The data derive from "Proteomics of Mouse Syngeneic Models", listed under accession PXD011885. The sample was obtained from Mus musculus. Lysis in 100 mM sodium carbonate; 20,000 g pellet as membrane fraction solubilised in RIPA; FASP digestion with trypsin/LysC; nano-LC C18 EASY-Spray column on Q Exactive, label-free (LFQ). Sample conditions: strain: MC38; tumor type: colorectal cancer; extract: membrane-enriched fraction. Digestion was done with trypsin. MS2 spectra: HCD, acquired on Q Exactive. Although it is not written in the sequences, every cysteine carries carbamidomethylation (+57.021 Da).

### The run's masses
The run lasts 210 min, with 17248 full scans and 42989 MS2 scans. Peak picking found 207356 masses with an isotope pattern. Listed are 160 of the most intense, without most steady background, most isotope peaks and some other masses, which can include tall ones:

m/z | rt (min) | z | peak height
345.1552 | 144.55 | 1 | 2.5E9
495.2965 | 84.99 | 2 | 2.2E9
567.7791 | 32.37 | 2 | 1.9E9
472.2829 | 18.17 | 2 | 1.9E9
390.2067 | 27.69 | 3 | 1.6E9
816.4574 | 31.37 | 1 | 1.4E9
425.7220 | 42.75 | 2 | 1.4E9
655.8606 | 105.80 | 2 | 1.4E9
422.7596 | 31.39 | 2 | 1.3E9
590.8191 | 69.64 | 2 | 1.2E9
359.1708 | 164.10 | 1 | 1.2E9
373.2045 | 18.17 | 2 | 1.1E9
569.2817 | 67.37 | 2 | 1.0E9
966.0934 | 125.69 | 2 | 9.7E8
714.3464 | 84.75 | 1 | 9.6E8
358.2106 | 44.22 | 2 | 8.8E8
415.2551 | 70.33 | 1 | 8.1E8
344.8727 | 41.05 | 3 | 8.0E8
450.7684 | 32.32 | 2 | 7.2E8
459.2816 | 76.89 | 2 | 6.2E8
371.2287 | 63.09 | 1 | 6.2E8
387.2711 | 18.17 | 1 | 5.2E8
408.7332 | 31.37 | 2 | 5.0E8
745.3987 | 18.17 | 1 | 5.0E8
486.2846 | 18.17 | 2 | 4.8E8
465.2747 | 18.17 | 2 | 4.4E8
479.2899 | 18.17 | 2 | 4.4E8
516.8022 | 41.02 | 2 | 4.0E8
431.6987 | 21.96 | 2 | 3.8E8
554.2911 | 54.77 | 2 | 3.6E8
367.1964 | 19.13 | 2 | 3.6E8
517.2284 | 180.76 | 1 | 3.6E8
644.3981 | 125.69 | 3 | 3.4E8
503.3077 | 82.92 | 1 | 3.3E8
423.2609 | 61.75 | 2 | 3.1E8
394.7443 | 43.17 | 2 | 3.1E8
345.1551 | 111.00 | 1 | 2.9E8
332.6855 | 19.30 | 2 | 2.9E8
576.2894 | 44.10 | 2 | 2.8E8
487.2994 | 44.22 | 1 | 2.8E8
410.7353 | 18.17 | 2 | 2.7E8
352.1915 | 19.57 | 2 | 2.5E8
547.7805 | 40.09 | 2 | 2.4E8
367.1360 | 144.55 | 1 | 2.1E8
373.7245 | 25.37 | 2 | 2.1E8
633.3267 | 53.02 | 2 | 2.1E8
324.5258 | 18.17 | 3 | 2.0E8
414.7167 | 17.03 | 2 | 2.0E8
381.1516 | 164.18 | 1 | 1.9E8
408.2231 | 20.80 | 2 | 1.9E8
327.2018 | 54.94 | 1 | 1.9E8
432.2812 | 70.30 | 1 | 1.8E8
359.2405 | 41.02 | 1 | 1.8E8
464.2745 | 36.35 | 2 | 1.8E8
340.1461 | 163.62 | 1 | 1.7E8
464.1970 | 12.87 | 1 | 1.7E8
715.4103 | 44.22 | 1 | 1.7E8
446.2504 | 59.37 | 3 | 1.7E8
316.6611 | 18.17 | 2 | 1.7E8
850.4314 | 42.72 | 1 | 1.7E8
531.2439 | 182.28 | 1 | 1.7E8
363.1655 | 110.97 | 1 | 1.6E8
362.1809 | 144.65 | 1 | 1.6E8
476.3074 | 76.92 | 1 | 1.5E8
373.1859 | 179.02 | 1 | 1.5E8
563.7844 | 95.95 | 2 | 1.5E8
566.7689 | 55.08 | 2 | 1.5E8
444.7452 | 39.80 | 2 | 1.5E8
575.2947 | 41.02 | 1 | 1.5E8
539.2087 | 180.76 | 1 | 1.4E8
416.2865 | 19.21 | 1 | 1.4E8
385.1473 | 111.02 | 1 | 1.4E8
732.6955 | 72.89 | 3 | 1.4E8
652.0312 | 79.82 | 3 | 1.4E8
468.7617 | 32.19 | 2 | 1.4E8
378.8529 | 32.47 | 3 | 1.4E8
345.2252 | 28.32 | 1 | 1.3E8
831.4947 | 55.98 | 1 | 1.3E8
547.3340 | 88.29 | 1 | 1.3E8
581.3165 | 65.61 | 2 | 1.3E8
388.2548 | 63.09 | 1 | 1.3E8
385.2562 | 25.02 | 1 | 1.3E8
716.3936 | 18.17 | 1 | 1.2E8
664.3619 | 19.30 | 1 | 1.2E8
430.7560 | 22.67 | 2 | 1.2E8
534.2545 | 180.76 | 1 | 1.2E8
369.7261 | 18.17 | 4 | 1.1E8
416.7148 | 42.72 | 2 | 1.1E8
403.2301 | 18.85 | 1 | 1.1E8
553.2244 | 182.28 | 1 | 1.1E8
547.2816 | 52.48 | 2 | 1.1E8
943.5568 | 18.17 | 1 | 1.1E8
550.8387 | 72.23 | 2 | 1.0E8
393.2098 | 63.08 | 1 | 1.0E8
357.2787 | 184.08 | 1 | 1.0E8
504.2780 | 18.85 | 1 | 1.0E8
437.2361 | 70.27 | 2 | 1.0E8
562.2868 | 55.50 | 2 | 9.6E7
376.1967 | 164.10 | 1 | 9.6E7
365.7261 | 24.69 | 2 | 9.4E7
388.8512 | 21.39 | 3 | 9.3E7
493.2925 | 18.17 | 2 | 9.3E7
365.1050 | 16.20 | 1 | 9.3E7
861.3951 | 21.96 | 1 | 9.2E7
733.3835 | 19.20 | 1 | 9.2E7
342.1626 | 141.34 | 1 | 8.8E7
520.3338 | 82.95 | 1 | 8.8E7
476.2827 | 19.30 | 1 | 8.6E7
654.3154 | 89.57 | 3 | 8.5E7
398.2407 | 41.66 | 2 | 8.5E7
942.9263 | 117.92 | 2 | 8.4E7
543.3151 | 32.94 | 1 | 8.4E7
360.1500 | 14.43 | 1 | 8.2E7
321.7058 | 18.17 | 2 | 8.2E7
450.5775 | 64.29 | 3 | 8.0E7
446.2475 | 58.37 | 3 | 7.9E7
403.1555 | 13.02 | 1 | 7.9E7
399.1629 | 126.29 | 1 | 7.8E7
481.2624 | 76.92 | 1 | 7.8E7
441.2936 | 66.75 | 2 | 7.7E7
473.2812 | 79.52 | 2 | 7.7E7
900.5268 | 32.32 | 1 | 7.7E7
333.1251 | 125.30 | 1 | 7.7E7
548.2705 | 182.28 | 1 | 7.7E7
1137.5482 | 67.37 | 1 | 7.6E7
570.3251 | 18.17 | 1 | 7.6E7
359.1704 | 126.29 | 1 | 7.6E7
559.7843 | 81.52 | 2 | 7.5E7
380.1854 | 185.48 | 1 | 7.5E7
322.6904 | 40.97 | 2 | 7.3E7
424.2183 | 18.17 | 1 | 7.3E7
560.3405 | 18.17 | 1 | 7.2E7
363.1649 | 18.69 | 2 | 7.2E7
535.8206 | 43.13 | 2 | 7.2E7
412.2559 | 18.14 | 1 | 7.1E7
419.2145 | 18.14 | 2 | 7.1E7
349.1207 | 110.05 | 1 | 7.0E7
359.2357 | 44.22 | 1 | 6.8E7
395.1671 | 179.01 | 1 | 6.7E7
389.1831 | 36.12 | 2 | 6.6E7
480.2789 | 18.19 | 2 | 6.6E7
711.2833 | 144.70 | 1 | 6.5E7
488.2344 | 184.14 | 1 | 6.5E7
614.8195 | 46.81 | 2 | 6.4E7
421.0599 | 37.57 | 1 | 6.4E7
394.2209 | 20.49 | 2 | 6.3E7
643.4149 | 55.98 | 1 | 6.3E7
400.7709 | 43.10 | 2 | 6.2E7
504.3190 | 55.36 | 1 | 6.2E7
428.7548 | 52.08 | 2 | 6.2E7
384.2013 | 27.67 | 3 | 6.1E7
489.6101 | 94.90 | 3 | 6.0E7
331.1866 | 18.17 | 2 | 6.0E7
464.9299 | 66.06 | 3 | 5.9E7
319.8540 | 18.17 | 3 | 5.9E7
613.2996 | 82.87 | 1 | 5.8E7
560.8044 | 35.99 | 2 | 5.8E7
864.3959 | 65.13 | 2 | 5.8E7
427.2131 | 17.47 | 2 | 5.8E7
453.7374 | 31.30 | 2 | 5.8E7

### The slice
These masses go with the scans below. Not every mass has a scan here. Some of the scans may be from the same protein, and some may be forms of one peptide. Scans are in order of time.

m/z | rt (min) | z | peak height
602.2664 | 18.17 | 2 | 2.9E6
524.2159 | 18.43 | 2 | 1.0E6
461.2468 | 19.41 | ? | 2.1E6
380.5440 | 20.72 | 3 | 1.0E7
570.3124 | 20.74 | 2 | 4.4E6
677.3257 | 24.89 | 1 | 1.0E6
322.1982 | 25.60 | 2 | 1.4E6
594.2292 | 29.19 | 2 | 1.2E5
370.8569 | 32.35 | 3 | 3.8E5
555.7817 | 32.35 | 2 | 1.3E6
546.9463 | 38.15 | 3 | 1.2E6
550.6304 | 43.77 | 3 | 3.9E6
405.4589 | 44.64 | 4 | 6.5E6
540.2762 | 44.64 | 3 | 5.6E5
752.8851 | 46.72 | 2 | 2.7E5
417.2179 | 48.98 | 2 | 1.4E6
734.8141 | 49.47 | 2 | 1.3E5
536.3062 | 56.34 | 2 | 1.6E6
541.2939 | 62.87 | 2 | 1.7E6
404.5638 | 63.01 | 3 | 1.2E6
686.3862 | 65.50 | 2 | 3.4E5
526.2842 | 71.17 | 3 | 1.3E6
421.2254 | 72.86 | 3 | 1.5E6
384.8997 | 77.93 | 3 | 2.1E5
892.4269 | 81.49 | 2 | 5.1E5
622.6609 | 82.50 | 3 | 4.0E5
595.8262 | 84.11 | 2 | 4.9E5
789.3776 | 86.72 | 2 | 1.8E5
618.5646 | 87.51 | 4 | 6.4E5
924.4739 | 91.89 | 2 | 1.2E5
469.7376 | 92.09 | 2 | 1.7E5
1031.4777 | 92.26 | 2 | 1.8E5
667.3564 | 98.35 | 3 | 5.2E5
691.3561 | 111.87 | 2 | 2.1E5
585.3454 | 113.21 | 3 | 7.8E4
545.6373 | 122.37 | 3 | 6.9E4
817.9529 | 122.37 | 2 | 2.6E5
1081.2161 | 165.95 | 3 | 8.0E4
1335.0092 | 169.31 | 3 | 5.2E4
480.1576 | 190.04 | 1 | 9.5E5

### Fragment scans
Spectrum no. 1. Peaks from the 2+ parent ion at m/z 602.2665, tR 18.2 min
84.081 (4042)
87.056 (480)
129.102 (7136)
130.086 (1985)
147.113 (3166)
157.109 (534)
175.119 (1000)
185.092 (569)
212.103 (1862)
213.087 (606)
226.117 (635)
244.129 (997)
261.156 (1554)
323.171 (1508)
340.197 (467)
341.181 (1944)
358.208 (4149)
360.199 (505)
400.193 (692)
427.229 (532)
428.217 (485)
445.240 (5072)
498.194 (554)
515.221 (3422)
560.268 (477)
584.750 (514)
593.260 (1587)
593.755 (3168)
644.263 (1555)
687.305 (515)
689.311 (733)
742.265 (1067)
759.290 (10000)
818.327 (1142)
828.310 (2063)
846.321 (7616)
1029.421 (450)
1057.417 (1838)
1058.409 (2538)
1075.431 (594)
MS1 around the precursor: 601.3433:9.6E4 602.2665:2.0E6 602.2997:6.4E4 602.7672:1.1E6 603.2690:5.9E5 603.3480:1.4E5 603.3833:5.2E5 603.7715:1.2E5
Best candidate: RNEDEDSPNK
Match confidence: 99%
Protein: Large ribosomal subunit protein eL31 (Rpl31, P62900)
Peaks accounted for:
mz,ion
147.11,y1 +K
261.16,y2 +N
358.21,y3 +P
445.24,y4 +S
560.27,y5 +D
689.31,y6 +E
400.19,b3 +RNE
515.22,b4 +D
644.26,b5 +E
759.29,b6 +D
846.32,b7 +S
1057.42,b9 +PN
129.10,y1-H2O
130.09,y1-NH3
244.13,y2-NH3
340.20,y3-H2O
341.18,y3-NH3
427.23,y4-H2O
428.22,y4-NH3
1029.42,y9-H2O
498.19,b4-NH3
742.27,b6-NH3
828.31,b7-H2O
818.33,a7
593.26,parent-H2O^2
593.76,parent-NH3^2
185.09,int. SP
212.10,int. PN
84.08,immonium K-NH3
87.06,immonium N

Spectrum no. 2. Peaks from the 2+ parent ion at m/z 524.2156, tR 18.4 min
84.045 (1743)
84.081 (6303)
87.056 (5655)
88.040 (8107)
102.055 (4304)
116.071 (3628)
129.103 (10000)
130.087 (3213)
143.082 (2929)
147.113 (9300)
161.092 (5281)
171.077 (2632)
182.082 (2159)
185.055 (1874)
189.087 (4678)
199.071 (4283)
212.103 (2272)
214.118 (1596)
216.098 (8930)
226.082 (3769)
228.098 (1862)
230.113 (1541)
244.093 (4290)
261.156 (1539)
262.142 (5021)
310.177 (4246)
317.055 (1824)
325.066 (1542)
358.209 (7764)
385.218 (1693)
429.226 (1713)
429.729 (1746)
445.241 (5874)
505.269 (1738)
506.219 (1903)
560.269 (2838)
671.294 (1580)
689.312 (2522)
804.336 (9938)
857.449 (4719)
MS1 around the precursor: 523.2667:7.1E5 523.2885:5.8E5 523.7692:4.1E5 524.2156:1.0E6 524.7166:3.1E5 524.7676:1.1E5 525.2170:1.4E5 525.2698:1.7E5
Against scan 1, this peptide measures about 156.10 Da lighter. Shared peaks include that scan's y1, y2, y3, y4, y5 and y6. Moved by the same mass: scan 1's b3 to 244.09 (b2 here).
Best candidate: NEDEDSPNK
Match confidence: 99%
Protein: Large ribosomal subunit protein eL31 (Rpl31, P62900)
Peaks accounted for:
mz,ion
147.11,y1 +K
261.16,y2 +N
358.21,y3 +P
445.24,y4 +S
560.27,y5 +D
689.31,y6 +E
804.34,y7 +D
244.09,b2 +NE
129.10,y1-H2O
130.09,y1-NH3
214.12,y4-H2O^2
671.29,y6-H2O
226.08,b2-H2O
87.06,a1
216.10,a2
212.10,int. PN
84.05,immonium E-H2O
84.08,immonium K-NH3
88.04,immonium D
102.06,immonium E

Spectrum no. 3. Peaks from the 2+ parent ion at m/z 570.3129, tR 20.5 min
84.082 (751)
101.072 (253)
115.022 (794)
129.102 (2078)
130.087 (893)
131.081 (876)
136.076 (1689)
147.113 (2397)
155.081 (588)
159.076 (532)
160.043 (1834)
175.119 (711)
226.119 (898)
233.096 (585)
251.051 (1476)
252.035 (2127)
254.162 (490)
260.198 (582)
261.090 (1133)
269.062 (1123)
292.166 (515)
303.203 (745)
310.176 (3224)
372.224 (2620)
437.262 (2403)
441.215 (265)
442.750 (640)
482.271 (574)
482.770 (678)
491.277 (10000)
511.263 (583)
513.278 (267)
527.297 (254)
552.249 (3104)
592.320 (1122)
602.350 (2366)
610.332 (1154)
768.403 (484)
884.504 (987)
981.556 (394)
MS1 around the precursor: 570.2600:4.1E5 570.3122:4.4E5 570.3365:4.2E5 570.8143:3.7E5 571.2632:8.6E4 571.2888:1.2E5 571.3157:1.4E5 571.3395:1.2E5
Best candidate: SAPGGGNKVPQK
Match confidence: 90%
Protein: Nucleophosmin (Npm1, Q61937)
Peaks accounted for:
mz,ion
147.11,y1 +K
372.22,y3 +PQ
884.50,y9
442.75,y9^2
981.56,y10 +P
491.28,y10^2
159.08,b2 +SA
768.40,b9
129.10,y1-H2O
130.09,y1-NH3
482.77,y10-NH3^2
131.08,a2
226.12,int. APG
511.26,int. PGGGNK
84.08,immonium K-NH3
101.07,immonium Q

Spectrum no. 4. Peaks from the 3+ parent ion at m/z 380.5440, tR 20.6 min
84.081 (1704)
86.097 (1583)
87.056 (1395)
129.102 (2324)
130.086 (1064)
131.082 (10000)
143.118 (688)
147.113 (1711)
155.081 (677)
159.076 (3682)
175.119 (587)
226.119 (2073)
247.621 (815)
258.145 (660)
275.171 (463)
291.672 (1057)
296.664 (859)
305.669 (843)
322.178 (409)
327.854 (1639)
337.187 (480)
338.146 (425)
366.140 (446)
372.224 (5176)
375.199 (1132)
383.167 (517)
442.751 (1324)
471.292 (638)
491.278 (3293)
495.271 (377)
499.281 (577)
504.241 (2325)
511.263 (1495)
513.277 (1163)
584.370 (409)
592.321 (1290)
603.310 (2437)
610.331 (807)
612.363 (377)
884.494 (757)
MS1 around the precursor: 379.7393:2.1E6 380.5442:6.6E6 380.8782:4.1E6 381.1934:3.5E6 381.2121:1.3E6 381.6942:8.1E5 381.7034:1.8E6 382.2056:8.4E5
Same neutral mass as scan 3, in a different charge state and at about the same time. Shared peaks include scan 3's b2, y1, y3, y9, y9^2 and y10^2.
Best candidate: SAPGGGNKVPQK
Match confidence: 99%
Protein: Nucleophosmin (Npm1, Q61937)
Peaks accounted for:
mz,ion
147.11,y1 +K
275.17,y2 +Q
372.22,y3 +P
471.29,y4 +V
884.49,y9
442.75,y9^2
491.28,y10^2 +P
327.85,y10^3
159.08,b2 +SA
129.10,y1-H2O
130.09,y1-NH3
258.15,y2-NH3
131.08,a2
155.08,int. PG
226.12,int. PQ
383.17,int. PGGGN
511.26,int. PGGGNK
84.08,immonium K-NH3
87.06,immonium N

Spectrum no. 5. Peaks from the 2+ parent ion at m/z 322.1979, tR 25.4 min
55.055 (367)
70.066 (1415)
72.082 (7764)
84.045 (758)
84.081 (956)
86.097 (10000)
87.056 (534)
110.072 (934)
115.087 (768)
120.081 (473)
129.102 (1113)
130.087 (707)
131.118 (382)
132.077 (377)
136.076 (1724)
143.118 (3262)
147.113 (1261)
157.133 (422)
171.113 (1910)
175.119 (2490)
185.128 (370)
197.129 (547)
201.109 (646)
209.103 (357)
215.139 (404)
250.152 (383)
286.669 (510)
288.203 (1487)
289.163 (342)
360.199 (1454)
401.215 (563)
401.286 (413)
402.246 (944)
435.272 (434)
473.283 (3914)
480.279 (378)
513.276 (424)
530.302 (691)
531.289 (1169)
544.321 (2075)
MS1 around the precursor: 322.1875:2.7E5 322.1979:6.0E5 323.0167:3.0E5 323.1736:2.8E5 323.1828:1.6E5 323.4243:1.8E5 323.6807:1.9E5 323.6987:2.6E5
Best candidate: no reliable match

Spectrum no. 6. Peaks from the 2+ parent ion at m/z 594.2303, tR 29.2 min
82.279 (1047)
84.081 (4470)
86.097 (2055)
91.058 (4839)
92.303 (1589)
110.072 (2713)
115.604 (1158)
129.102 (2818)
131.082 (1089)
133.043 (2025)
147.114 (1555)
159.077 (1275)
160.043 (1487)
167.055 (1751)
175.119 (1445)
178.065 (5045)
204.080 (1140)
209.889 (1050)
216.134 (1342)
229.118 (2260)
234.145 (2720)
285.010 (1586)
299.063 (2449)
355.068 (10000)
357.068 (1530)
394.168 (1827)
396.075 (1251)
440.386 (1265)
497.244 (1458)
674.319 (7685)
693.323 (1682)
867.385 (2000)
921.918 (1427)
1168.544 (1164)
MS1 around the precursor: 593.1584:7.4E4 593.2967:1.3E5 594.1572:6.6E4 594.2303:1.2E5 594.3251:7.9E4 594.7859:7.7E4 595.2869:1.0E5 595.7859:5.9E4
Best candidate: CCSSADICSK
Match confidence: 99%
Protein: DNA primase small subunit (Prim1, P20664)
Peaks accounted for:
mz,ion
147.11,y1 +K
234.15,y2 +S
394.17,y3 +C
693.32,y6 +ADI
867.39,y8 +SS
129.10,y1-H2O
216.13,y2-H2O
133.04,a1
84.08,immonium K-NH3
86.10,immonium L/I

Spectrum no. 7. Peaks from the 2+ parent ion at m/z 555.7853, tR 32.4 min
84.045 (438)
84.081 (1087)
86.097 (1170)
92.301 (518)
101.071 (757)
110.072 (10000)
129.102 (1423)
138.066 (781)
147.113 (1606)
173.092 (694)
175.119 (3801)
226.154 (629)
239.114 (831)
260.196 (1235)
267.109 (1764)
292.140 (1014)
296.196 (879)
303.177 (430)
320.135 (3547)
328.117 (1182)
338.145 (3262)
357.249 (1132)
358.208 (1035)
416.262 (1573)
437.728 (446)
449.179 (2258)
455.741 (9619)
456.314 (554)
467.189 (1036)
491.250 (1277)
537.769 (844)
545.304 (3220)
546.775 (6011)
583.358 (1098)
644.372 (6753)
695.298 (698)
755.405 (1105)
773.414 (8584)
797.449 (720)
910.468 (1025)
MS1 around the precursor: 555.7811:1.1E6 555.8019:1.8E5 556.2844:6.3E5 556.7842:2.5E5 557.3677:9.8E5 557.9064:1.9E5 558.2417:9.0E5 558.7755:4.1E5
Best candidate: EAHEVELQR
Match confidence: 90%
Protein: Ribosome biogenesis protein NOP53 (Nop53, Q8BK35)
Peaks accounted for:
mz,ion
175.12,y1 +R
303.18,y2 +Q
416.26,y3 +L
545.30,y4 +E
644.37,y5 +V
773.41,y6 +E
910.47,y7 +H
455.74,y7^2
338.15,b3 +EAH
467.19,b4 +E
695.30,b6 +VE
755.41,y6-H2O
320.14,b3-H2O
449.18,b4-H2O
173.09,a2
546.78,parent-H2O^2
239.11,int. HE-CO
267.11,int. HE
84.05,immonium E-H2O
86.10,immonium L/I
101.07,immonium Q
110.07,immonium H

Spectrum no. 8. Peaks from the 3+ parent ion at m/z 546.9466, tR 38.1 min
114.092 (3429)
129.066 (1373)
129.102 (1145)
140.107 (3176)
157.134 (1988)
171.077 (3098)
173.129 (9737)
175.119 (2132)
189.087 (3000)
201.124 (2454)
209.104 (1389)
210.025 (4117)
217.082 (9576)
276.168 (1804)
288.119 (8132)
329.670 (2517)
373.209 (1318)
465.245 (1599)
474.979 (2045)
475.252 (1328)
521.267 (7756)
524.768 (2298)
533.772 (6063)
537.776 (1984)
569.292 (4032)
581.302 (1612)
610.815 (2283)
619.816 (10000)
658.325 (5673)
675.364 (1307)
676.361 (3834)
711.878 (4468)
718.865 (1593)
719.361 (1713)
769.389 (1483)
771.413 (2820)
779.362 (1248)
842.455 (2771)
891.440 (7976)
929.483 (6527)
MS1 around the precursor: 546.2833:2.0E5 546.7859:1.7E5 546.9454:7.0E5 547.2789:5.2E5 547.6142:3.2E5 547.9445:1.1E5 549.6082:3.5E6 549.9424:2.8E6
Best candidate: TDALTAHSAIHGTTSR
Match confidence: 99%
Protein: SUN domain-containing protein 1 (Sun1, Q9D666)
Peaks accounted for:
mz,ion
175.12,y1 +R
521.27,y5
658.33,y6 +H
329.67,y6^2
771.41,y7 +I
842.46,y8 +A
929.48,y9 +S
465.25,y9^2
533.77,y10^2 +H
569.29,y11^2 +A
619.82,y12^2 +T
676.36,y13^2 +L
711.88,y14^2 +A
769.39,y15^2 +D
217.08,b2 +TD
288.12,b3 +A
524.77,y10-H2O^2
610.82,y12-H2O^2
779.36,b8-H2O
189.09,a2
209.10,int. AH

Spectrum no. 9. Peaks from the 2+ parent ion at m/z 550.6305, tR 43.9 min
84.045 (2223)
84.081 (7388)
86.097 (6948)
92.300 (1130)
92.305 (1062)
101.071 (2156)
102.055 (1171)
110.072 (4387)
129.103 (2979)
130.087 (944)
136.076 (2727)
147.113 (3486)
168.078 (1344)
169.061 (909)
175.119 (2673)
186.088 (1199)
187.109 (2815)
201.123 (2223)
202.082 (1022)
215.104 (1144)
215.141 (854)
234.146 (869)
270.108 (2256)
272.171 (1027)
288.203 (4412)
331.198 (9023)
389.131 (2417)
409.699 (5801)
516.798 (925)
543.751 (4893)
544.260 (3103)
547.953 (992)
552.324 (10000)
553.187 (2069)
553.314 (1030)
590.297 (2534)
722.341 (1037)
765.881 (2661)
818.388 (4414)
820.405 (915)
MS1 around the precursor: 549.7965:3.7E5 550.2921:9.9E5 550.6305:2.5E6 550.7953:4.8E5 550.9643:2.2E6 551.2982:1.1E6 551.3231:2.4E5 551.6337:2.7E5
Best candidate: unidentified

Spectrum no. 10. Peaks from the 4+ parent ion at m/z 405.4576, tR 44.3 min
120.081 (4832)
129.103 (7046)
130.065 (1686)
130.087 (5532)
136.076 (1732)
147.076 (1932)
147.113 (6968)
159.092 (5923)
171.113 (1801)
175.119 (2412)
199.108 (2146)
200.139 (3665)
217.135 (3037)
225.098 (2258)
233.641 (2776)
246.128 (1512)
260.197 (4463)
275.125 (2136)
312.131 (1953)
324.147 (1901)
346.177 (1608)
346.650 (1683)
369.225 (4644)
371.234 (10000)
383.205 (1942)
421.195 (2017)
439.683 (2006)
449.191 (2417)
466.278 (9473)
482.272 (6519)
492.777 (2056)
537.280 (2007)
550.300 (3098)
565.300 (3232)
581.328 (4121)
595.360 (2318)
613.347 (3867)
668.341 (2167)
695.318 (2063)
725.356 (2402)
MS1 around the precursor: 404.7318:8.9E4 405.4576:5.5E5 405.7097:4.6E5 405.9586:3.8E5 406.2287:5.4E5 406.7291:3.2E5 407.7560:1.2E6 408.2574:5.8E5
Best candidate: SSHHWGADVRPELK
Match confidence: 99%
Protein: Stearoyl-CoA desaturase 2 (Scd2, P13011)
Peaks accounted for:
mz,ion
147.11,y1 +K
260.20,y2 +L
371.23,y6^2
492.78,y9^2 +GAD
312.13,b3 +SSH
449.19,b4 +H
225.10,b4^2
346.65,b6^2 +WG
439.68,b8^2 +AD
129.10,y1-H2O
130.09,y1-NH3
147.08,a2
421.20,a4
383.21,int. RPE
482.27,int. VRPE
159.09,immonium W

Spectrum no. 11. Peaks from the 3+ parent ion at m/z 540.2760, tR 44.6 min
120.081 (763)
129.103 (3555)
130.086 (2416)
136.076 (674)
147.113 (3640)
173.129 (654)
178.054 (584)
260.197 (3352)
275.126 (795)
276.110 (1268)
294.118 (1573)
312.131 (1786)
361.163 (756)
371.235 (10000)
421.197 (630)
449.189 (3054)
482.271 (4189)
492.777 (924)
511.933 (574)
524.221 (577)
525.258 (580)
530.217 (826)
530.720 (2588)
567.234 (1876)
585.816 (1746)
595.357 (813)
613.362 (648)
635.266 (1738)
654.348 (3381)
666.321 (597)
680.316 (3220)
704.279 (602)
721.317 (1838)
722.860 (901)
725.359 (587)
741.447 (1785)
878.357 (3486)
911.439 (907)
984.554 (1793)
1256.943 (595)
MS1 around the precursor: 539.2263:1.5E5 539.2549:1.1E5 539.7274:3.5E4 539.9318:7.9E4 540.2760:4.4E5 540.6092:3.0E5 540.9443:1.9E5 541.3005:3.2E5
The same neutral mass as scan 10, at another charge and at about the same time. Shared peaks include scan 10's b3, b4, y1, y2, y6^2 and y9^2.
Best candidate: SSHHWGADVRPELK
Match confidence: 90%
Protein: Stearoyl-CoA desaturase 2 (Scd2, P13011)
Peaks accounted for:
mz,ion
147.11,y1 +K
260.20,y2 +L
371.24,y6^2
984.55,y9 +GAD
492.78,y9^2
585.82,y10^2 +W
654.35,y11^2 +H
312.13,b3 +SSH
449.19,b4 +H
635.27,b5 +W
878.36,b8 +GAD
680.32,b12^2
129.10,y1-H2O
130.09,y1-NH3
294.12,b3-H2O
421.20,a4
275.13,int. HH
482.27,int. VRPE

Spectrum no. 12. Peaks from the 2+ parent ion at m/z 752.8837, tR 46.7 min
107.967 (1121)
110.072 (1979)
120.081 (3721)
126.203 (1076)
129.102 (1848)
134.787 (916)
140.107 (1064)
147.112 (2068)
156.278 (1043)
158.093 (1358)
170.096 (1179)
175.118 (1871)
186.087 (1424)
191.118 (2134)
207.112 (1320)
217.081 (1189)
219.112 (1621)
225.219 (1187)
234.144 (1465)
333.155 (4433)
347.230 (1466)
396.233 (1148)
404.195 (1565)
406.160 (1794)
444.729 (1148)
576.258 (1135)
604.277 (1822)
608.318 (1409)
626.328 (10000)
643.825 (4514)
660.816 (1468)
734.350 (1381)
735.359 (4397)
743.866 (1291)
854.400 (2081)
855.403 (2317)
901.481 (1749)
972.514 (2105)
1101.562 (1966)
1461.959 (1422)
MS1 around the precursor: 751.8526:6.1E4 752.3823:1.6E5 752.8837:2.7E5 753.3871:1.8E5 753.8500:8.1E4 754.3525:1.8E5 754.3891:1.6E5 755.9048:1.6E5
Best candidate: AFNAEAFKPGSTHK
Match confidence: 99%
Protein: Protein RRP5 homolog (Pdcd11, Q6NS46)
Peaks accounted for:
mz,ion
147.11,y1 +K
626.33,y6
901.48,y8 +FK
972.51,y9 +A
1101.56,y10 +E
643.83,y12^2 +NA
219.11,b2 +AF
333.16,b3 +N
404.20,b4 +A
604.28,b6 +EA
129.10,y1-H2O
608.32,y6-H2O
191.12,a2
743.87,parent-H2O^2
158.09,int. NA-CO
186.09,int. NA
110.07,immonium H
120.08,immonium F

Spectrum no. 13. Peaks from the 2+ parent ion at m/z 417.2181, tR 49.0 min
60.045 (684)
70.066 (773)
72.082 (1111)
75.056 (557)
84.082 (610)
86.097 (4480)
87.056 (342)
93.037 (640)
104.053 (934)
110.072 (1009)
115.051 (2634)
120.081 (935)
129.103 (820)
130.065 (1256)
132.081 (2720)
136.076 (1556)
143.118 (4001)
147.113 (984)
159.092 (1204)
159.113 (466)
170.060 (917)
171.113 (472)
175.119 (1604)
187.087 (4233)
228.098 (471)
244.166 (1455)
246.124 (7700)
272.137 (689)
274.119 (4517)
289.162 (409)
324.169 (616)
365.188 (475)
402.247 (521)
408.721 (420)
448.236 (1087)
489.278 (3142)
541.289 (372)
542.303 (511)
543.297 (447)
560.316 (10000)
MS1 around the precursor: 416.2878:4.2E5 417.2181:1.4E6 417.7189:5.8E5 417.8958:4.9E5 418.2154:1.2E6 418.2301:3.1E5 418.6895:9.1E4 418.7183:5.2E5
Best candidate: SWASINR
Match confidence: 99%
Protein: Pumilio homolog 3 (Pum3, Q8BKS9)
Peaks accounted for:
mz,ion
175.12,y1 +R
289.16,y2 +N
402.25,y3 +I
489.28,y4 +S
560.32,y5 +A
274.12,b2 +SW
272.14,y2-NH3
542.30,y5-H2O
365.19,y6-NH3^2
60.05,a1
246.12,a2
86.10,immonium L/I
87.06,immonium N
159.09,immonium W

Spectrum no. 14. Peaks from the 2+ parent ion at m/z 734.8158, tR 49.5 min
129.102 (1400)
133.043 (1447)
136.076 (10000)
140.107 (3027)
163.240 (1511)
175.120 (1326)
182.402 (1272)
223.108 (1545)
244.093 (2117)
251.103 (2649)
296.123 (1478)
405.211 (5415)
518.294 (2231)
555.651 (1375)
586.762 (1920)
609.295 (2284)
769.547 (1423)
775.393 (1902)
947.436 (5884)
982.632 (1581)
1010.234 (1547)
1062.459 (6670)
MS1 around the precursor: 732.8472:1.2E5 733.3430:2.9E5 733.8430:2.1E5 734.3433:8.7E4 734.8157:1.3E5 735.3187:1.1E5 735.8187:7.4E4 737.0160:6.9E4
Best candidate: YDQDGDQELTER
Match confidence: 99%
Protein: Polycystin-2 (Pkd2, O35245)
Peaks accounted for:
mz,ion
175.12,y1 +R
405.21,y3 +TE
518.29,y4 +L
775.39,y6 +QE
947.44,y8 +GD
1062.46,y9 +D
586.76,y10-H2O^2
251.10,a2
244.09,int. DQ
136.08,immonium Y

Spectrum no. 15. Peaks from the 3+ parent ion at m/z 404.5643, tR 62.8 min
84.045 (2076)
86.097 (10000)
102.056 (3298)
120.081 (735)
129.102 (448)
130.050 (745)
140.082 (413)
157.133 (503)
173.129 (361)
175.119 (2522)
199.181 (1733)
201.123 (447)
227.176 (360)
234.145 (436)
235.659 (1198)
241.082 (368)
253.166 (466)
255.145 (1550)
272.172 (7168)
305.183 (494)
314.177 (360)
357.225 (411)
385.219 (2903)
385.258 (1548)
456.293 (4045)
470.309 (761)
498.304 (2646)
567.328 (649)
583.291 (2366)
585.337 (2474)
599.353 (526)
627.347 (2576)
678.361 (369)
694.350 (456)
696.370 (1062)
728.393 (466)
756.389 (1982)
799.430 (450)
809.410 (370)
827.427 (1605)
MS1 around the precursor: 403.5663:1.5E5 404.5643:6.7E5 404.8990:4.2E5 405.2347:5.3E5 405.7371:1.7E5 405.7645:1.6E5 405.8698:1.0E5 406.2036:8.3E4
Best candidate: IRDIEEAIPR
Match confidence: 99%
Protein: Protein wntless homolog (Wls, Q6DID7)
Peaks accounted for:
mz,ion
175.12,y1 +R
272.17,y2 +P
385.26,y3 +I
456.29,y4 +A
585.34,y5 +E
385.22,b3 +IRD
498.30,b4 +I
627.35,b5 +E
314.18,b5^2
756.39,b6 +E
827.43,b7 +A
255.15,y2-NH3
567.33,y5-H2O
696.37,y6-H2O
253.17,b2-NH3
809.41,b7-H2O
357.23,a3
470.31,a4
599.35,a5
728.39,a6
799.43,a7
84.05,immonium E-H2O
86.10,immonium L/I
102.06,immonium E

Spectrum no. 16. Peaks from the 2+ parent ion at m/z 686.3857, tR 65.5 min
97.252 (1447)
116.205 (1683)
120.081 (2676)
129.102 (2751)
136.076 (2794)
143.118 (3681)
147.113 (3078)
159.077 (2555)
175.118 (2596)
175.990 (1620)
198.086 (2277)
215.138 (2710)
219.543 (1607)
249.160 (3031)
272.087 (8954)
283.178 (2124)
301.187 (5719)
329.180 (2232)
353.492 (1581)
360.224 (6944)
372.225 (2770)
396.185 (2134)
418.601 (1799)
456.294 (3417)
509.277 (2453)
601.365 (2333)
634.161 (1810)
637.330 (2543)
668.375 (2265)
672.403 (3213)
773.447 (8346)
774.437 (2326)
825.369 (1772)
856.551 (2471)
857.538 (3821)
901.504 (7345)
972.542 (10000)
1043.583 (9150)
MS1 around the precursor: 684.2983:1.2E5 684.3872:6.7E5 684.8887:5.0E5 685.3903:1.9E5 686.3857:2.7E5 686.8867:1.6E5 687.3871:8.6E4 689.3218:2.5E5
Best candidate: GTGIAAQTAGIAAAAK
Match confidence: 99%
Protein: Small ribosomal subunit protein uS11m (Mrps11, Q9DCA2)
Peaks accounted for:
mz,ion
147.11,y1 +K
360.22,y4 +AAA
601.37,y7 +GIA
672.40,y8 +A
773.45,y9 +T
901.50,y10 +Q
972.54,y11 +A
1043.58,y12 +A
159.08,b2 +GT
329.18,b4 +GI
129.10,y1-H2O
198.09,b3-H2O
301.19,a4

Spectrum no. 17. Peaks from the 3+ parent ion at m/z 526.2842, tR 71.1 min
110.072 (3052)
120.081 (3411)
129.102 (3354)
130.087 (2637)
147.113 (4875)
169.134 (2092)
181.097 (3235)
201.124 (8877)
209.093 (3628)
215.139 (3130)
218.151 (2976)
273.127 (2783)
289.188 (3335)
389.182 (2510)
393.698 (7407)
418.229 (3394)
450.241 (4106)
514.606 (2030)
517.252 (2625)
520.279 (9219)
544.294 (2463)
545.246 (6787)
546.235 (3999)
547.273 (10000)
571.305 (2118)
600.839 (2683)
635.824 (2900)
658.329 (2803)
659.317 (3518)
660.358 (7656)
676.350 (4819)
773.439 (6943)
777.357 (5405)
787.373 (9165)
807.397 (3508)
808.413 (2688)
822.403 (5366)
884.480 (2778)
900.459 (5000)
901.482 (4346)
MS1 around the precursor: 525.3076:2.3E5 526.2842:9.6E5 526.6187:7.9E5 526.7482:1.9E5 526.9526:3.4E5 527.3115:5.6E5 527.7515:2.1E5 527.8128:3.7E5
Best candidate: QPAEHLQLLEEAAK
Match confidence: 99%
Protein: DNA replication licensing factor MCM5 (Mcm5, P49718)
Peaks accounted for:
mz,ion
147.11,y1 +K
218.15,y2 +A
289.19,y3 +A
418.23,y4 +E
547.27,y5 +E
660.36,y6 +L
773.44,y7 +L
676.35,b6
129.10,y1-H2O
130.09,y1-NH3
201.12,y2-NH3
884.48,y8-NH3
209.09,b2-NH3
545.25,b5-H2O
546.24,b5-NH3
273.13,b5-H2O^2
658.33,b6-H2O
659.32,b6-NH3
787.37,b7-NH3
393.70,b7-H2O^2
900.46,b8-NH3
450.24,b8-H2O^2
571.31,b10-H2O^2
635.82,b11-H2O^2
520.28,parent-H2O^3
110.07,immonium H

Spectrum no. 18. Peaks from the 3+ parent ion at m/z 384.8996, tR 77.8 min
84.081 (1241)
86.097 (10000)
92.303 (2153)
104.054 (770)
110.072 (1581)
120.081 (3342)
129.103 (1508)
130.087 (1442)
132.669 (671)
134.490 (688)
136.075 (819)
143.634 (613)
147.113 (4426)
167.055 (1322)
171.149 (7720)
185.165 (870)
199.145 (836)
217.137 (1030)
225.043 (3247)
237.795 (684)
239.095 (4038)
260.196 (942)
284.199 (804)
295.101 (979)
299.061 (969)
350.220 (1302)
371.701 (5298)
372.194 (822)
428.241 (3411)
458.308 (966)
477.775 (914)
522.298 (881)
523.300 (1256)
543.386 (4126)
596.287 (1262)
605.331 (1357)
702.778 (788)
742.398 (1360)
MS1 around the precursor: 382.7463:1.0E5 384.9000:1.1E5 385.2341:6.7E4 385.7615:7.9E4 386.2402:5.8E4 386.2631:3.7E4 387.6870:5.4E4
Best candidate: VVVLHVDMLK
Match confidence: 99%
Protein: Protein RRP5 homolog (Pdcd11, Q6NS46)
Peaks accounted for:
mz,ion
147.11,y1 +K
260.20,y2 +L
605.33,y5 +VDM
742.40,y6 +H
371.70,y6^2
428.24,y7^2 +L
477.78,y8^2 +V
199.15,b2 +VV
129.10,y1-H2O
130.09,y1-NH3
171.15,a2
350.22,int. VLH
84.08,immonium K-NH3
86.10,immonium L/I
104.05,immonium M
110.07,immonium H

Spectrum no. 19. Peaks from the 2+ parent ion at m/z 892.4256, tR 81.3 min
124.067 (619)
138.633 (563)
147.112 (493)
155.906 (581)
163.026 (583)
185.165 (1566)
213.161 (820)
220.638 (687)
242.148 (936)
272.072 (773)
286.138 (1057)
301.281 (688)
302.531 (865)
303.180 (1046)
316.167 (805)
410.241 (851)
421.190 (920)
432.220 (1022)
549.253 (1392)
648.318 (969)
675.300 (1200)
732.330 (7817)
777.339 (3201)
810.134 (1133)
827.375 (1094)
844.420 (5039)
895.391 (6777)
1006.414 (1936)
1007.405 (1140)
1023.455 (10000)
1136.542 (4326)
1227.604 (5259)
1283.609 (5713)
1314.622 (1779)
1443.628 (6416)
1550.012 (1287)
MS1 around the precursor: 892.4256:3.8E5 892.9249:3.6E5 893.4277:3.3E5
Best candidate: VIQCFIQYGNEEQR
Match confidence: 99%
Protein: Pumilio homolog 3 (Pum3, Q8BKS9)
Peaks accounted for:
mz,ion
303.18,y2 +QR
432.22,y3 +E
675.30,y5 +NE
732.33,y6 +G
895.39,y7 +Y
1023.46,y8 +Q
1136.54,y9 +I
1283.61,y10 +F
1443.63,y11 +C
213.16,b2 +VI
648.32,b5 +QCF
1006.41,y8-NH3
777.34,y12-H2O^2
185.17,a2
421.19,int. CFI
549.25,int. IQCF

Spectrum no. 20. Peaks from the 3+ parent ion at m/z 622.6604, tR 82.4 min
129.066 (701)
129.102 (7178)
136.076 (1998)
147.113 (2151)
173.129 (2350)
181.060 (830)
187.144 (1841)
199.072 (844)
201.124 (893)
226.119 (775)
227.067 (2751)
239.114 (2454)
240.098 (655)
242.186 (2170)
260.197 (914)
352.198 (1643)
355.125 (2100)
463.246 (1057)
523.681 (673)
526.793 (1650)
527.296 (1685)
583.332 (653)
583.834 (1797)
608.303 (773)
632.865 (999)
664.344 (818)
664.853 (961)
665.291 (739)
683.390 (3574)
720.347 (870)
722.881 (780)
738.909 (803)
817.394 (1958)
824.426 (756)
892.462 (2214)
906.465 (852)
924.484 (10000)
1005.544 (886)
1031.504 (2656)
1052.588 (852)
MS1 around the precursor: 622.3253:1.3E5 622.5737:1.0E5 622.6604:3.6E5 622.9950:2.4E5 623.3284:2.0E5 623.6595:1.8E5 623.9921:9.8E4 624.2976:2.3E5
Best candidate: EDQQTVLKPQFYEIK
Match confidence: 99%
Protein: Nucleolar protein 10 (Nol10, Q5RJG1)
Peaks accounted for:
mz,ion
147.11,y1 +K
260.20,y2 +I
924.48,y7
1052.59,y8 +K
526.79,y8^2
583.33,y9^2 +L
632.87,y10^2 +V
683.39,y11^2 +T
129.10,y1-H2O
242.19,y2-H2O
906.47,y7-H2O
738.91,y12-NH3^2
227.07,b2-H2O
355.13,b3-H2O
173.13,int. TV-CO
201.12,int. TV
226.12,int. PQ
665.29,int. PQFYE
136.08,immonium Y
527.30,y8^2 13C

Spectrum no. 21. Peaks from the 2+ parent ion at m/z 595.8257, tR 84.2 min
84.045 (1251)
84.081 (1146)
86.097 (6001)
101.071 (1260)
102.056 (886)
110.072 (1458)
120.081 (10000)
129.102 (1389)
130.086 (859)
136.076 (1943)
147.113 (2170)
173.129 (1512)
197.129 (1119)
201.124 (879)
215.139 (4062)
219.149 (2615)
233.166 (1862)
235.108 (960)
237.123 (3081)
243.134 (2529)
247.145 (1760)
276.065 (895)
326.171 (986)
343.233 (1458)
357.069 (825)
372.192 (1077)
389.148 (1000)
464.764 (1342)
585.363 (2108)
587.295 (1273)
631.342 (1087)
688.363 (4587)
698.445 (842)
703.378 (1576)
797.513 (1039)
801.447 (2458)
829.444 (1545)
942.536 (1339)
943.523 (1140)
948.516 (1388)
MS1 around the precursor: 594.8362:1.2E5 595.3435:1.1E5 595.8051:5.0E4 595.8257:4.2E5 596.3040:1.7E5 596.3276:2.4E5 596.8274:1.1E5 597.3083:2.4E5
Best candidate: ELFLGNIEQK
Match confidence: 99%
Protein: Complex I assembly factor ACAD9, mitochondrial (Acad9, Q8JZN5)
Peaks accounted for:
mz,ion
147.11,y1 +K
631.34,y5
688.36,y6 +G
801.45,y7 +L
948.52,y8 +F
243.13,b2 +EL
129.10,y1-H2O
130.09,y1-NH3
372.19,b3-H2O
102.06,a1
215.14,a2
84.05,immonium E-H2O
84.08,immonium K-NH3
86.10,immonium L/I
101.07,immonium Q
120.08,immonium F

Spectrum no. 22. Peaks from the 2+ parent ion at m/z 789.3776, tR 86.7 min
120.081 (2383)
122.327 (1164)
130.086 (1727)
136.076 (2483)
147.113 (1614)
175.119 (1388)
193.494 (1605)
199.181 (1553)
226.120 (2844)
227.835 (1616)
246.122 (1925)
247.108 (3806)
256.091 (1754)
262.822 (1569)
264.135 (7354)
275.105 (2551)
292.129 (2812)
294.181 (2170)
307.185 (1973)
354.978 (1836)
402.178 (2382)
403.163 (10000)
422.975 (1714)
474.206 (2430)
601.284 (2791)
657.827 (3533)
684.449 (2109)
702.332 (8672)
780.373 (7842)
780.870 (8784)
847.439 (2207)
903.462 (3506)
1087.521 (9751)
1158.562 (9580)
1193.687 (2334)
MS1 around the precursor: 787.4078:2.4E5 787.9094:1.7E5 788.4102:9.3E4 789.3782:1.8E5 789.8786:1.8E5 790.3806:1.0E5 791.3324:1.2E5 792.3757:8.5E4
Best candidate: QYQAGQTVTCFFK
Match confidence: 99%
Protein: Protein RRP5 homolog (Pdcd11, Q6NS46)
Peaks accounted for:
mz,ion
147.11,y1 +K
294.18,y2 +F
601.28,y4 +CF
702.33,y5 +T
1087.52,y9
1158.56,y10 +A
292.13,b2 +QY
130.09,y1-NH3
275.11,b2-NH3
402.18,b3-H2O
403.16,b3-NH3
474.21,b4-NH3
264.14,a2
780.37,parent-H2O^2
780.87,parent-NH3^2
120.08,immonium F
136.08,immonium Y

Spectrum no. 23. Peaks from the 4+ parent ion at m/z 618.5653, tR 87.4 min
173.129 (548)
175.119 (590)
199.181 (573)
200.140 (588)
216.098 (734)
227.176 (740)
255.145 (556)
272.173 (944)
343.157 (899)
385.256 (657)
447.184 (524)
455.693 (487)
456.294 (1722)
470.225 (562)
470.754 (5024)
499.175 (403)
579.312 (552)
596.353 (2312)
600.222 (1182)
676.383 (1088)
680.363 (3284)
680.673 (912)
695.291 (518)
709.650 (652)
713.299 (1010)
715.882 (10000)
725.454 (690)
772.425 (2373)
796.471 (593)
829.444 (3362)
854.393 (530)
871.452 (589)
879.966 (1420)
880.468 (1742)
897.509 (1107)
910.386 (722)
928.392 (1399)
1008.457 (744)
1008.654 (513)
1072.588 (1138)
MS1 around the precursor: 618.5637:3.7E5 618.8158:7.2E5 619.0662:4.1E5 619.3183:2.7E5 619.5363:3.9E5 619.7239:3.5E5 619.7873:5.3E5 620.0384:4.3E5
Best candidate: SCHNTLTNIAMRPGLEGYALPR
Match confidence: 99%
Protein: DNA replication licensing factor MCM5 (Mcm5, P49718)
Peaks accounted for:
mz,ion
175.12,y1 +R
272.17,y2 +P
385.26,y3 +L
456.29,y4 +A
676.38,y6 +GY
1072.59,y10
680.36,y12^2 +MR
715.88,y13^2 +A
772.43,y14^2 +I
829.44,y15^2 +N
879.97,y16^2 +T
499.18,b4
600.22,b5 +T
713.30,b6 +L
928.39,b8 +TN
1008.46,b18^2
255.15,y2-NH3
871.45,y16-NH3^2
695.29,b6-H2O
910.39,b8-H2O
455.69,b8-H2O^2
216.10,int. NT
880.47,y16^2 13C

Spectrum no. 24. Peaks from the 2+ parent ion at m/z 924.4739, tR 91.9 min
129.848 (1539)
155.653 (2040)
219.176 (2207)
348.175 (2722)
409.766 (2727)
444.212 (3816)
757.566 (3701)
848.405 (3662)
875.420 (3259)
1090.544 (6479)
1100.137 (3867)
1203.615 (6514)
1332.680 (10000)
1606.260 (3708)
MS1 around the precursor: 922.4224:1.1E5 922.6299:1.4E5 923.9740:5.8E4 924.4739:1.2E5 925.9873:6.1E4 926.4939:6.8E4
Best candidate: TVNSLEIELQAQQSMR isolated at M+1
Match confidence: 90%
Protein: Keratin, type I cuticular Ha6 (Krt36, B1AQ75) (or a close relative), a common contaminant
Peaks accounted for:
mz,ion
848.41,y7
1090.54,y9 +EL
1203.62,y10 +I
1332.68,y11 +E
444.21,int. NSLE

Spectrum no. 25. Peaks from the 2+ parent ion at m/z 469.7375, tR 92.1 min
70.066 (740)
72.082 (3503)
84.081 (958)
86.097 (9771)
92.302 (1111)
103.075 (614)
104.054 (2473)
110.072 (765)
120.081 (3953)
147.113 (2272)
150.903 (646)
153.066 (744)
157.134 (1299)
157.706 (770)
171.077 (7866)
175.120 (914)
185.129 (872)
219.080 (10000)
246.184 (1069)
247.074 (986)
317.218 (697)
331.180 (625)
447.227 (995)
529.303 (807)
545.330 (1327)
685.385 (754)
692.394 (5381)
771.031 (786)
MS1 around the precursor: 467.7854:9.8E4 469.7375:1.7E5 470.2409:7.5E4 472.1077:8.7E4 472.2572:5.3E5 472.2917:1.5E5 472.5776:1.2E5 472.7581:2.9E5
Best candidate: DMFDIAVK
Match confidence: 98%
Protein: Tetratricopeptide repeat domain 13 (Ttc13, A0A1L1SSC7)
Peaks accounted for:
mz,ion
147.11,y1 +K
246.18,y2 +V
317.22,y3 +A
545.33,y5 +DI
692.39,y6 +F
247.07,b2 +DM
219.08,a2
157.13,int. IA-CO
185.13,int. IA
72.08,immonium V
84.08,immonium K-NH3
86.10,immonium L/I
104.05,immonium M
120.08,immonium F

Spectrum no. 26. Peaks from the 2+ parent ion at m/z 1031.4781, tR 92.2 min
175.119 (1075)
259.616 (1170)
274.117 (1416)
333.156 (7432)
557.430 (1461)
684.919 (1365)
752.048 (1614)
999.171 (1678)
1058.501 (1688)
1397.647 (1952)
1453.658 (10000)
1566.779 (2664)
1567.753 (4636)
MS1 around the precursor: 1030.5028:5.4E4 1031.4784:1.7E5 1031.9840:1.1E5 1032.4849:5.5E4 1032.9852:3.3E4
Best candidate: NAFYIGSYQQCINEAQR
Match confidence: 60%
Protein: Coatomer subunit epsilon (Cope, O89079), if the peptide is right
Peaks accounted for:
mz,ion
175.12,y1 +R
1453.66,y12
333.16,b3 +NAF

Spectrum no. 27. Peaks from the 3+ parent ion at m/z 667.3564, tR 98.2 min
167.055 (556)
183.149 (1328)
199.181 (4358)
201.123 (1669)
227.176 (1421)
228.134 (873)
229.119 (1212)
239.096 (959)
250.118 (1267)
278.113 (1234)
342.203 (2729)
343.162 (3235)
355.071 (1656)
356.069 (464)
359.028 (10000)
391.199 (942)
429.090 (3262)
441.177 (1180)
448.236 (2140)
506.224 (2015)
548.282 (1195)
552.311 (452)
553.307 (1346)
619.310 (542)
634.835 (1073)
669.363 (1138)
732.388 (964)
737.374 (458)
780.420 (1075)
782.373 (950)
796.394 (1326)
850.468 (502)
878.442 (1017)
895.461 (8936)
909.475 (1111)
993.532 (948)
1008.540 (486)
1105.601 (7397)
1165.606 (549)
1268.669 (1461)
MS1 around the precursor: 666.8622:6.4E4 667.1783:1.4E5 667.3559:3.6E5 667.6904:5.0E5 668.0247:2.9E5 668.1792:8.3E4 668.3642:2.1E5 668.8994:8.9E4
Best candidate: IIDINYYPIPEAHLSNK
Match confidence: 90%
Protein: Ribonucleoside-diphosphate reductase large subunit (Rrm1, P07742)
Peaks accounted for:
mz,ion
669.36,y6
448.24,y8^2 +PE
1008.54,y9 +I
553.31,y10^2 +P
1268.67,y11 +Y
634.84,y11^2
227.18,b2 +II
342.20,b3 +D
732.39,b6 +INY
895.46,b7 +Y
1105.60,b9 +PI
391.20,y7-NH3^2
552.31,b5-NH3
878.44,b7-NH3
199.18,a2
201.12,int. LS
228.13,int. IN
229.12,int. ID
250.12,int. NY-CO
278.11,int. NY
343.16,int. DIN
441.18,int. NYY
506.22,int. DINY
548.28,int. PEAHL

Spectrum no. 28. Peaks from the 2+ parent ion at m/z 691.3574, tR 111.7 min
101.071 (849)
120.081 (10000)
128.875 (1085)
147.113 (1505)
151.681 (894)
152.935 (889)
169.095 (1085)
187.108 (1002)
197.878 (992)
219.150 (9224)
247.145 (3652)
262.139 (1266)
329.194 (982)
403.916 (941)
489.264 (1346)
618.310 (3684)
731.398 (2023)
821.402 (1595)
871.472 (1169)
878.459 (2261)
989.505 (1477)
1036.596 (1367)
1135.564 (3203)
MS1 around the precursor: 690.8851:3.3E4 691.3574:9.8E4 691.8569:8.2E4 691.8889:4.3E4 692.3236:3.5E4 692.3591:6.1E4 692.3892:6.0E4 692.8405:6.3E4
Best candidate: VFEQFLENLDK
Match confidence: 99%
Protein: DNA primase small subunit (Prim1, P20664)
Peaks accounted for:
mz,ion
147.11,y1 +K
262.14,y2 +D
489.26,y4 +NL
618.31,y5 +E
731.40,y6 +L
878.46,y7 +F
1135.56,y9 +EQ
247.15,b2 +VF
989.51,y8-NH3
219.15,a2
101.07,immonium Q
120.08,immonium F

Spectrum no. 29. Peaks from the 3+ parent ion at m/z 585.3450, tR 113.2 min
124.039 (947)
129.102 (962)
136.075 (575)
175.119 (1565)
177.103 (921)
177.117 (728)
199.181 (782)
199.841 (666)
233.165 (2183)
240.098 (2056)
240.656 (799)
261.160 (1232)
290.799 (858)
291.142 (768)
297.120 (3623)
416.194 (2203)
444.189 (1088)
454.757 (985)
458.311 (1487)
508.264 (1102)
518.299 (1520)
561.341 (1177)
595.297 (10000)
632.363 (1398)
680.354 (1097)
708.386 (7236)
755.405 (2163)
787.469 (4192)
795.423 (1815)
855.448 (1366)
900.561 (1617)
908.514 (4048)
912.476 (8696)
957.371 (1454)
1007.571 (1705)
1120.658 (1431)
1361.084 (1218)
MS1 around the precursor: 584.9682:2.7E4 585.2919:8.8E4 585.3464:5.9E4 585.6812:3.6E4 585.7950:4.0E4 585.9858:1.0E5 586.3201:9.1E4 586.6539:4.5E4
Best candidate: KQNVDGLVLDTLAVIR
Match confidence: 90%
Protein: RING finger and SPRY domain-containing protein 1 (Rspry1, Q8BVR6)
Peaks accounted for:
mz,ion
175.12,y1 +R
458.31,y4 +AVI
787.47,y7 +DTL
900.56,y8 +L
755.41,b7
177.10,b3-H2O^2

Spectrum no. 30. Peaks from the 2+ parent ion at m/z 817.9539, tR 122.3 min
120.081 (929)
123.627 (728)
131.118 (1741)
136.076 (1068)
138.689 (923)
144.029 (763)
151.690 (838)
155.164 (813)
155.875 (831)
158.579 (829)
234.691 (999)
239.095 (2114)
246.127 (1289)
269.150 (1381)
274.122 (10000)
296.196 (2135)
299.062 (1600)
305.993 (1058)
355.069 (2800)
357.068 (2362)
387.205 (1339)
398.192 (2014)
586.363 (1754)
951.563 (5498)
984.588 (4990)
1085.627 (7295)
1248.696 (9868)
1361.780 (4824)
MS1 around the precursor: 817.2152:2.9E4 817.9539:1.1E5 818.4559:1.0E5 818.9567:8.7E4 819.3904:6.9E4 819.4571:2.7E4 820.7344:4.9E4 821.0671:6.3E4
Best candidate: LCIYTGDLLVQALR
Match confidence: 90%
Protein: SUN domain-containing protein 1 (Sun1, Q9D666)
Peaks accounted for:
mz,ion
586.36,y5
984.59,y9
1085.63,y10 +T
1248.70,y11 +Y
1361.78,y12 +I
274.12,b2 +LC
387.21,b3 +I
246.13,a2
136.08,immonium Y

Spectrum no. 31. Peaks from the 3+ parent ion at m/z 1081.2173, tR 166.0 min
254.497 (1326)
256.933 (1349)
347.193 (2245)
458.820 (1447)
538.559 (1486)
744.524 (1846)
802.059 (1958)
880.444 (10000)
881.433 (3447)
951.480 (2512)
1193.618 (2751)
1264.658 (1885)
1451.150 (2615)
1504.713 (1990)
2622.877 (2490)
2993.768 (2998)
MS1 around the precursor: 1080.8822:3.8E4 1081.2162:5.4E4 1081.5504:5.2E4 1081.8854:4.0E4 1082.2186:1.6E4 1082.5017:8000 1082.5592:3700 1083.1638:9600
Best candidate: LNLQSVTEQSSLEDFLATAELAGTEFVAEK isolated at M+1
Match confidence: 55%
Protein: Large subunit GTPase 1 homolog (Lsg1, Q3UM18), if the peptide is right
Peaks accounted for:
mz,ion
347.19,y3 +AEK
880.44,y8
951.48,y9 +A
1193.62,y11 +EL

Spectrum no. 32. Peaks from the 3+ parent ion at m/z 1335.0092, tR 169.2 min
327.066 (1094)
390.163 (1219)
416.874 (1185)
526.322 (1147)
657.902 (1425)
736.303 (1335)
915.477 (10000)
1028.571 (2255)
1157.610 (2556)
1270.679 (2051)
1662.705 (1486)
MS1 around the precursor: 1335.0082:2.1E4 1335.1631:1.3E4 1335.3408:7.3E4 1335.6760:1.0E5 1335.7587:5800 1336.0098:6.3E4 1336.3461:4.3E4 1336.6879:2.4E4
Best candidate: TGLSGLEIGVLVNNVGMSYEYPEYFLEIPDLDNTIK
Match confidence: 60%
Protein: Very-long-chain 3-oxoacyl-CoA reductase (Hsd17b12, O70503), if the peptide is right
Peaks accounted for:
mz,ion
915.48,y8
1028.57,y9 +I
1157.61,y10 +E
1270.68,y11 +L

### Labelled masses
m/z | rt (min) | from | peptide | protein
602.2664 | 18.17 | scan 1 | RNEDEDSPNK | Rpl31
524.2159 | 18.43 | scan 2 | NEDEDSPNK | Rpl31
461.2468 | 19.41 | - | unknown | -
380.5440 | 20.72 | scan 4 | SAPGGGNKVPQK | Npm1
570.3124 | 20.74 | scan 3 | SAPGGGNKVPQK | Npm1
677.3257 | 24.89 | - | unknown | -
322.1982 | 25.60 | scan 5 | unknown | -
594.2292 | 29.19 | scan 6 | CCSSADICSK | Prim1
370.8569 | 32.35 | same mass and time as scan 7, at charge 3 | EAHEVELQR | Nop53
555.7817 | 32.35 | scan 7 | EAHEVELQR | Nop53
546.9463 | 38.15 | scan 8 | TDALTAHSAIHGTTSR | Sun1
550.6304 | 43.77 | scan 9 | unknown | -
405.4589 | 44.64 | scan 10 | SSHHWGADVRPELK | Scd2
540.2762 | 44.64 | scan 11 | SSHHWGADVRPELK | Scd2
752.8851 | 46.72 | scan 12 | AFNAEAFKPGSTHK | Pdcd11
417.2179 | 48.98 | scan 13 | SWASINR | Pum3
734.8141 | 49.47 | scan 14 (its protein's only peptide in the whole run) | YDQDGDQELTER | Pkd2 (rests on one peptide)
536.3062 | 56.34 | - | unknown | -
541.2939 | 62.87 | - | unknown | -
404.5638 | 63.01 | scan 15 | IRDIEEAIPR | Wls
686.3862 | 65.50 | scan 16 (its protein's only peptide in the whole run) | GTGIAAQTAGIAAAAK | Mrps11 (rests on one peptide)
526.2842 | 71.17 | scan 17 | QPAEHLQLLEEAAK | Mcm5
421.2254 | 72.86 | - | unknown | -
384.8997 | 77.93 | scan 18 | VVVLHVDMLK | Pdcd11
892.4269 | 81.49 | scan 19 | VIQCFIQYGNEEQR | Pum3
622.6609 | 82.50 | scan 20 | EDQQTVLKPQFYEIK | Nol10
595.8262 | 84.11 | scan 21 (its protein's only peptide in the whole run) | ELFLGNIEQK | Acad9 (rests on one peptide)
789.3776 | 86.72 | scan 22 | QYQAGQTVTCFFK | Pdcd11
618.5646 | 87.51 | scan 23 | SCHNTLTNIAMRPGLEGYALPR | Mcm5
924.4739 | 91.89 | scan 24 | TVNSLEIELQAQQSMR isolated at M+1 | Krt36 (or a close relative), a contaminant
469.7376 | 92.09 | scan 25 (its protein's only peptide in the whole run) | DMFDIAVK | Ttc13 (rests on one peptide)
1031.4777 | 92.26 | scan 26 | NAFYIGSYQQCINEAQR (uncertain) | Cope, if the peptide is right
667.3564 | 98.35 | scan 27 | IIDINYYPIPEAHLSNK | Rrm1
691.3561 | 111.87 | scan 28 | VFEQFLENLDK | Prim1
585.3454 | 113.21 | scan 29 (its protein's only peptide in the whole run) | KQNVDGLVLDTLAVIR | Rspry1 (rests on one peptide)
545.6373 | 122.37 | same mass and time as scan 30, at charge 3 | LCIYTGDLLVQALR | Sun1
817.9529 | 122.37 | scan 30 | LCIYTGDLLVQALR | Sun1
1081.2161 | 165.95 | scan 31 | LNLQSVTEQSSLEDFLATAELAGTEFVAEK isolated at M+1 (uncertain) | Lsg1, if the peptide is right
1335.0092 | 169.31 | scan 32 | TGLSGLEIGVLVNNVGMSYEYPEYFLEIPDLDNTIK (uncertain) | Hsd17b12, if the peptide is right
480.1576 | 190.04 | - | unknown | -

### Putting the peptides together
- Scans 1 and 2: 2 peptides of Large ribosomal subunit protein eL31 (Rpl31, P62900). These scans cover residues 92-101 of its 125 residues.
- Scans 6 and 28: 2 peptides of DNA primase small subunit (Prim1, P20664). These scans cover residues 121-130 and 391-401 of its 417 residues.
- Scans 8 and 30: 2 peptides of SUN domain-containing protein 1 (Sun1, Q9D666). These scans cover residues 195-210 and 339-352 of its 913 residues.
- Scans 12, 18 and 22: 3 peptides of Protein RRP5 homolog (Pdcd11, Q6NS46). These scans cover residues 405-418, 894-903 and 1156-1168 of its 1862 residues.
- Scans 13 and 19: 2 peptides of Pumilio homolog 3 (Pum3, Q8BKS9). These scans cover residues 181-194 and 591-597 of its 647 residues.
- Scans 17 and 23: 2 peptides of DNA replication licensing factor MCM5 (Mcm5, P49718). These scans cover residues 91-104 and 174-195 of its 734 residues.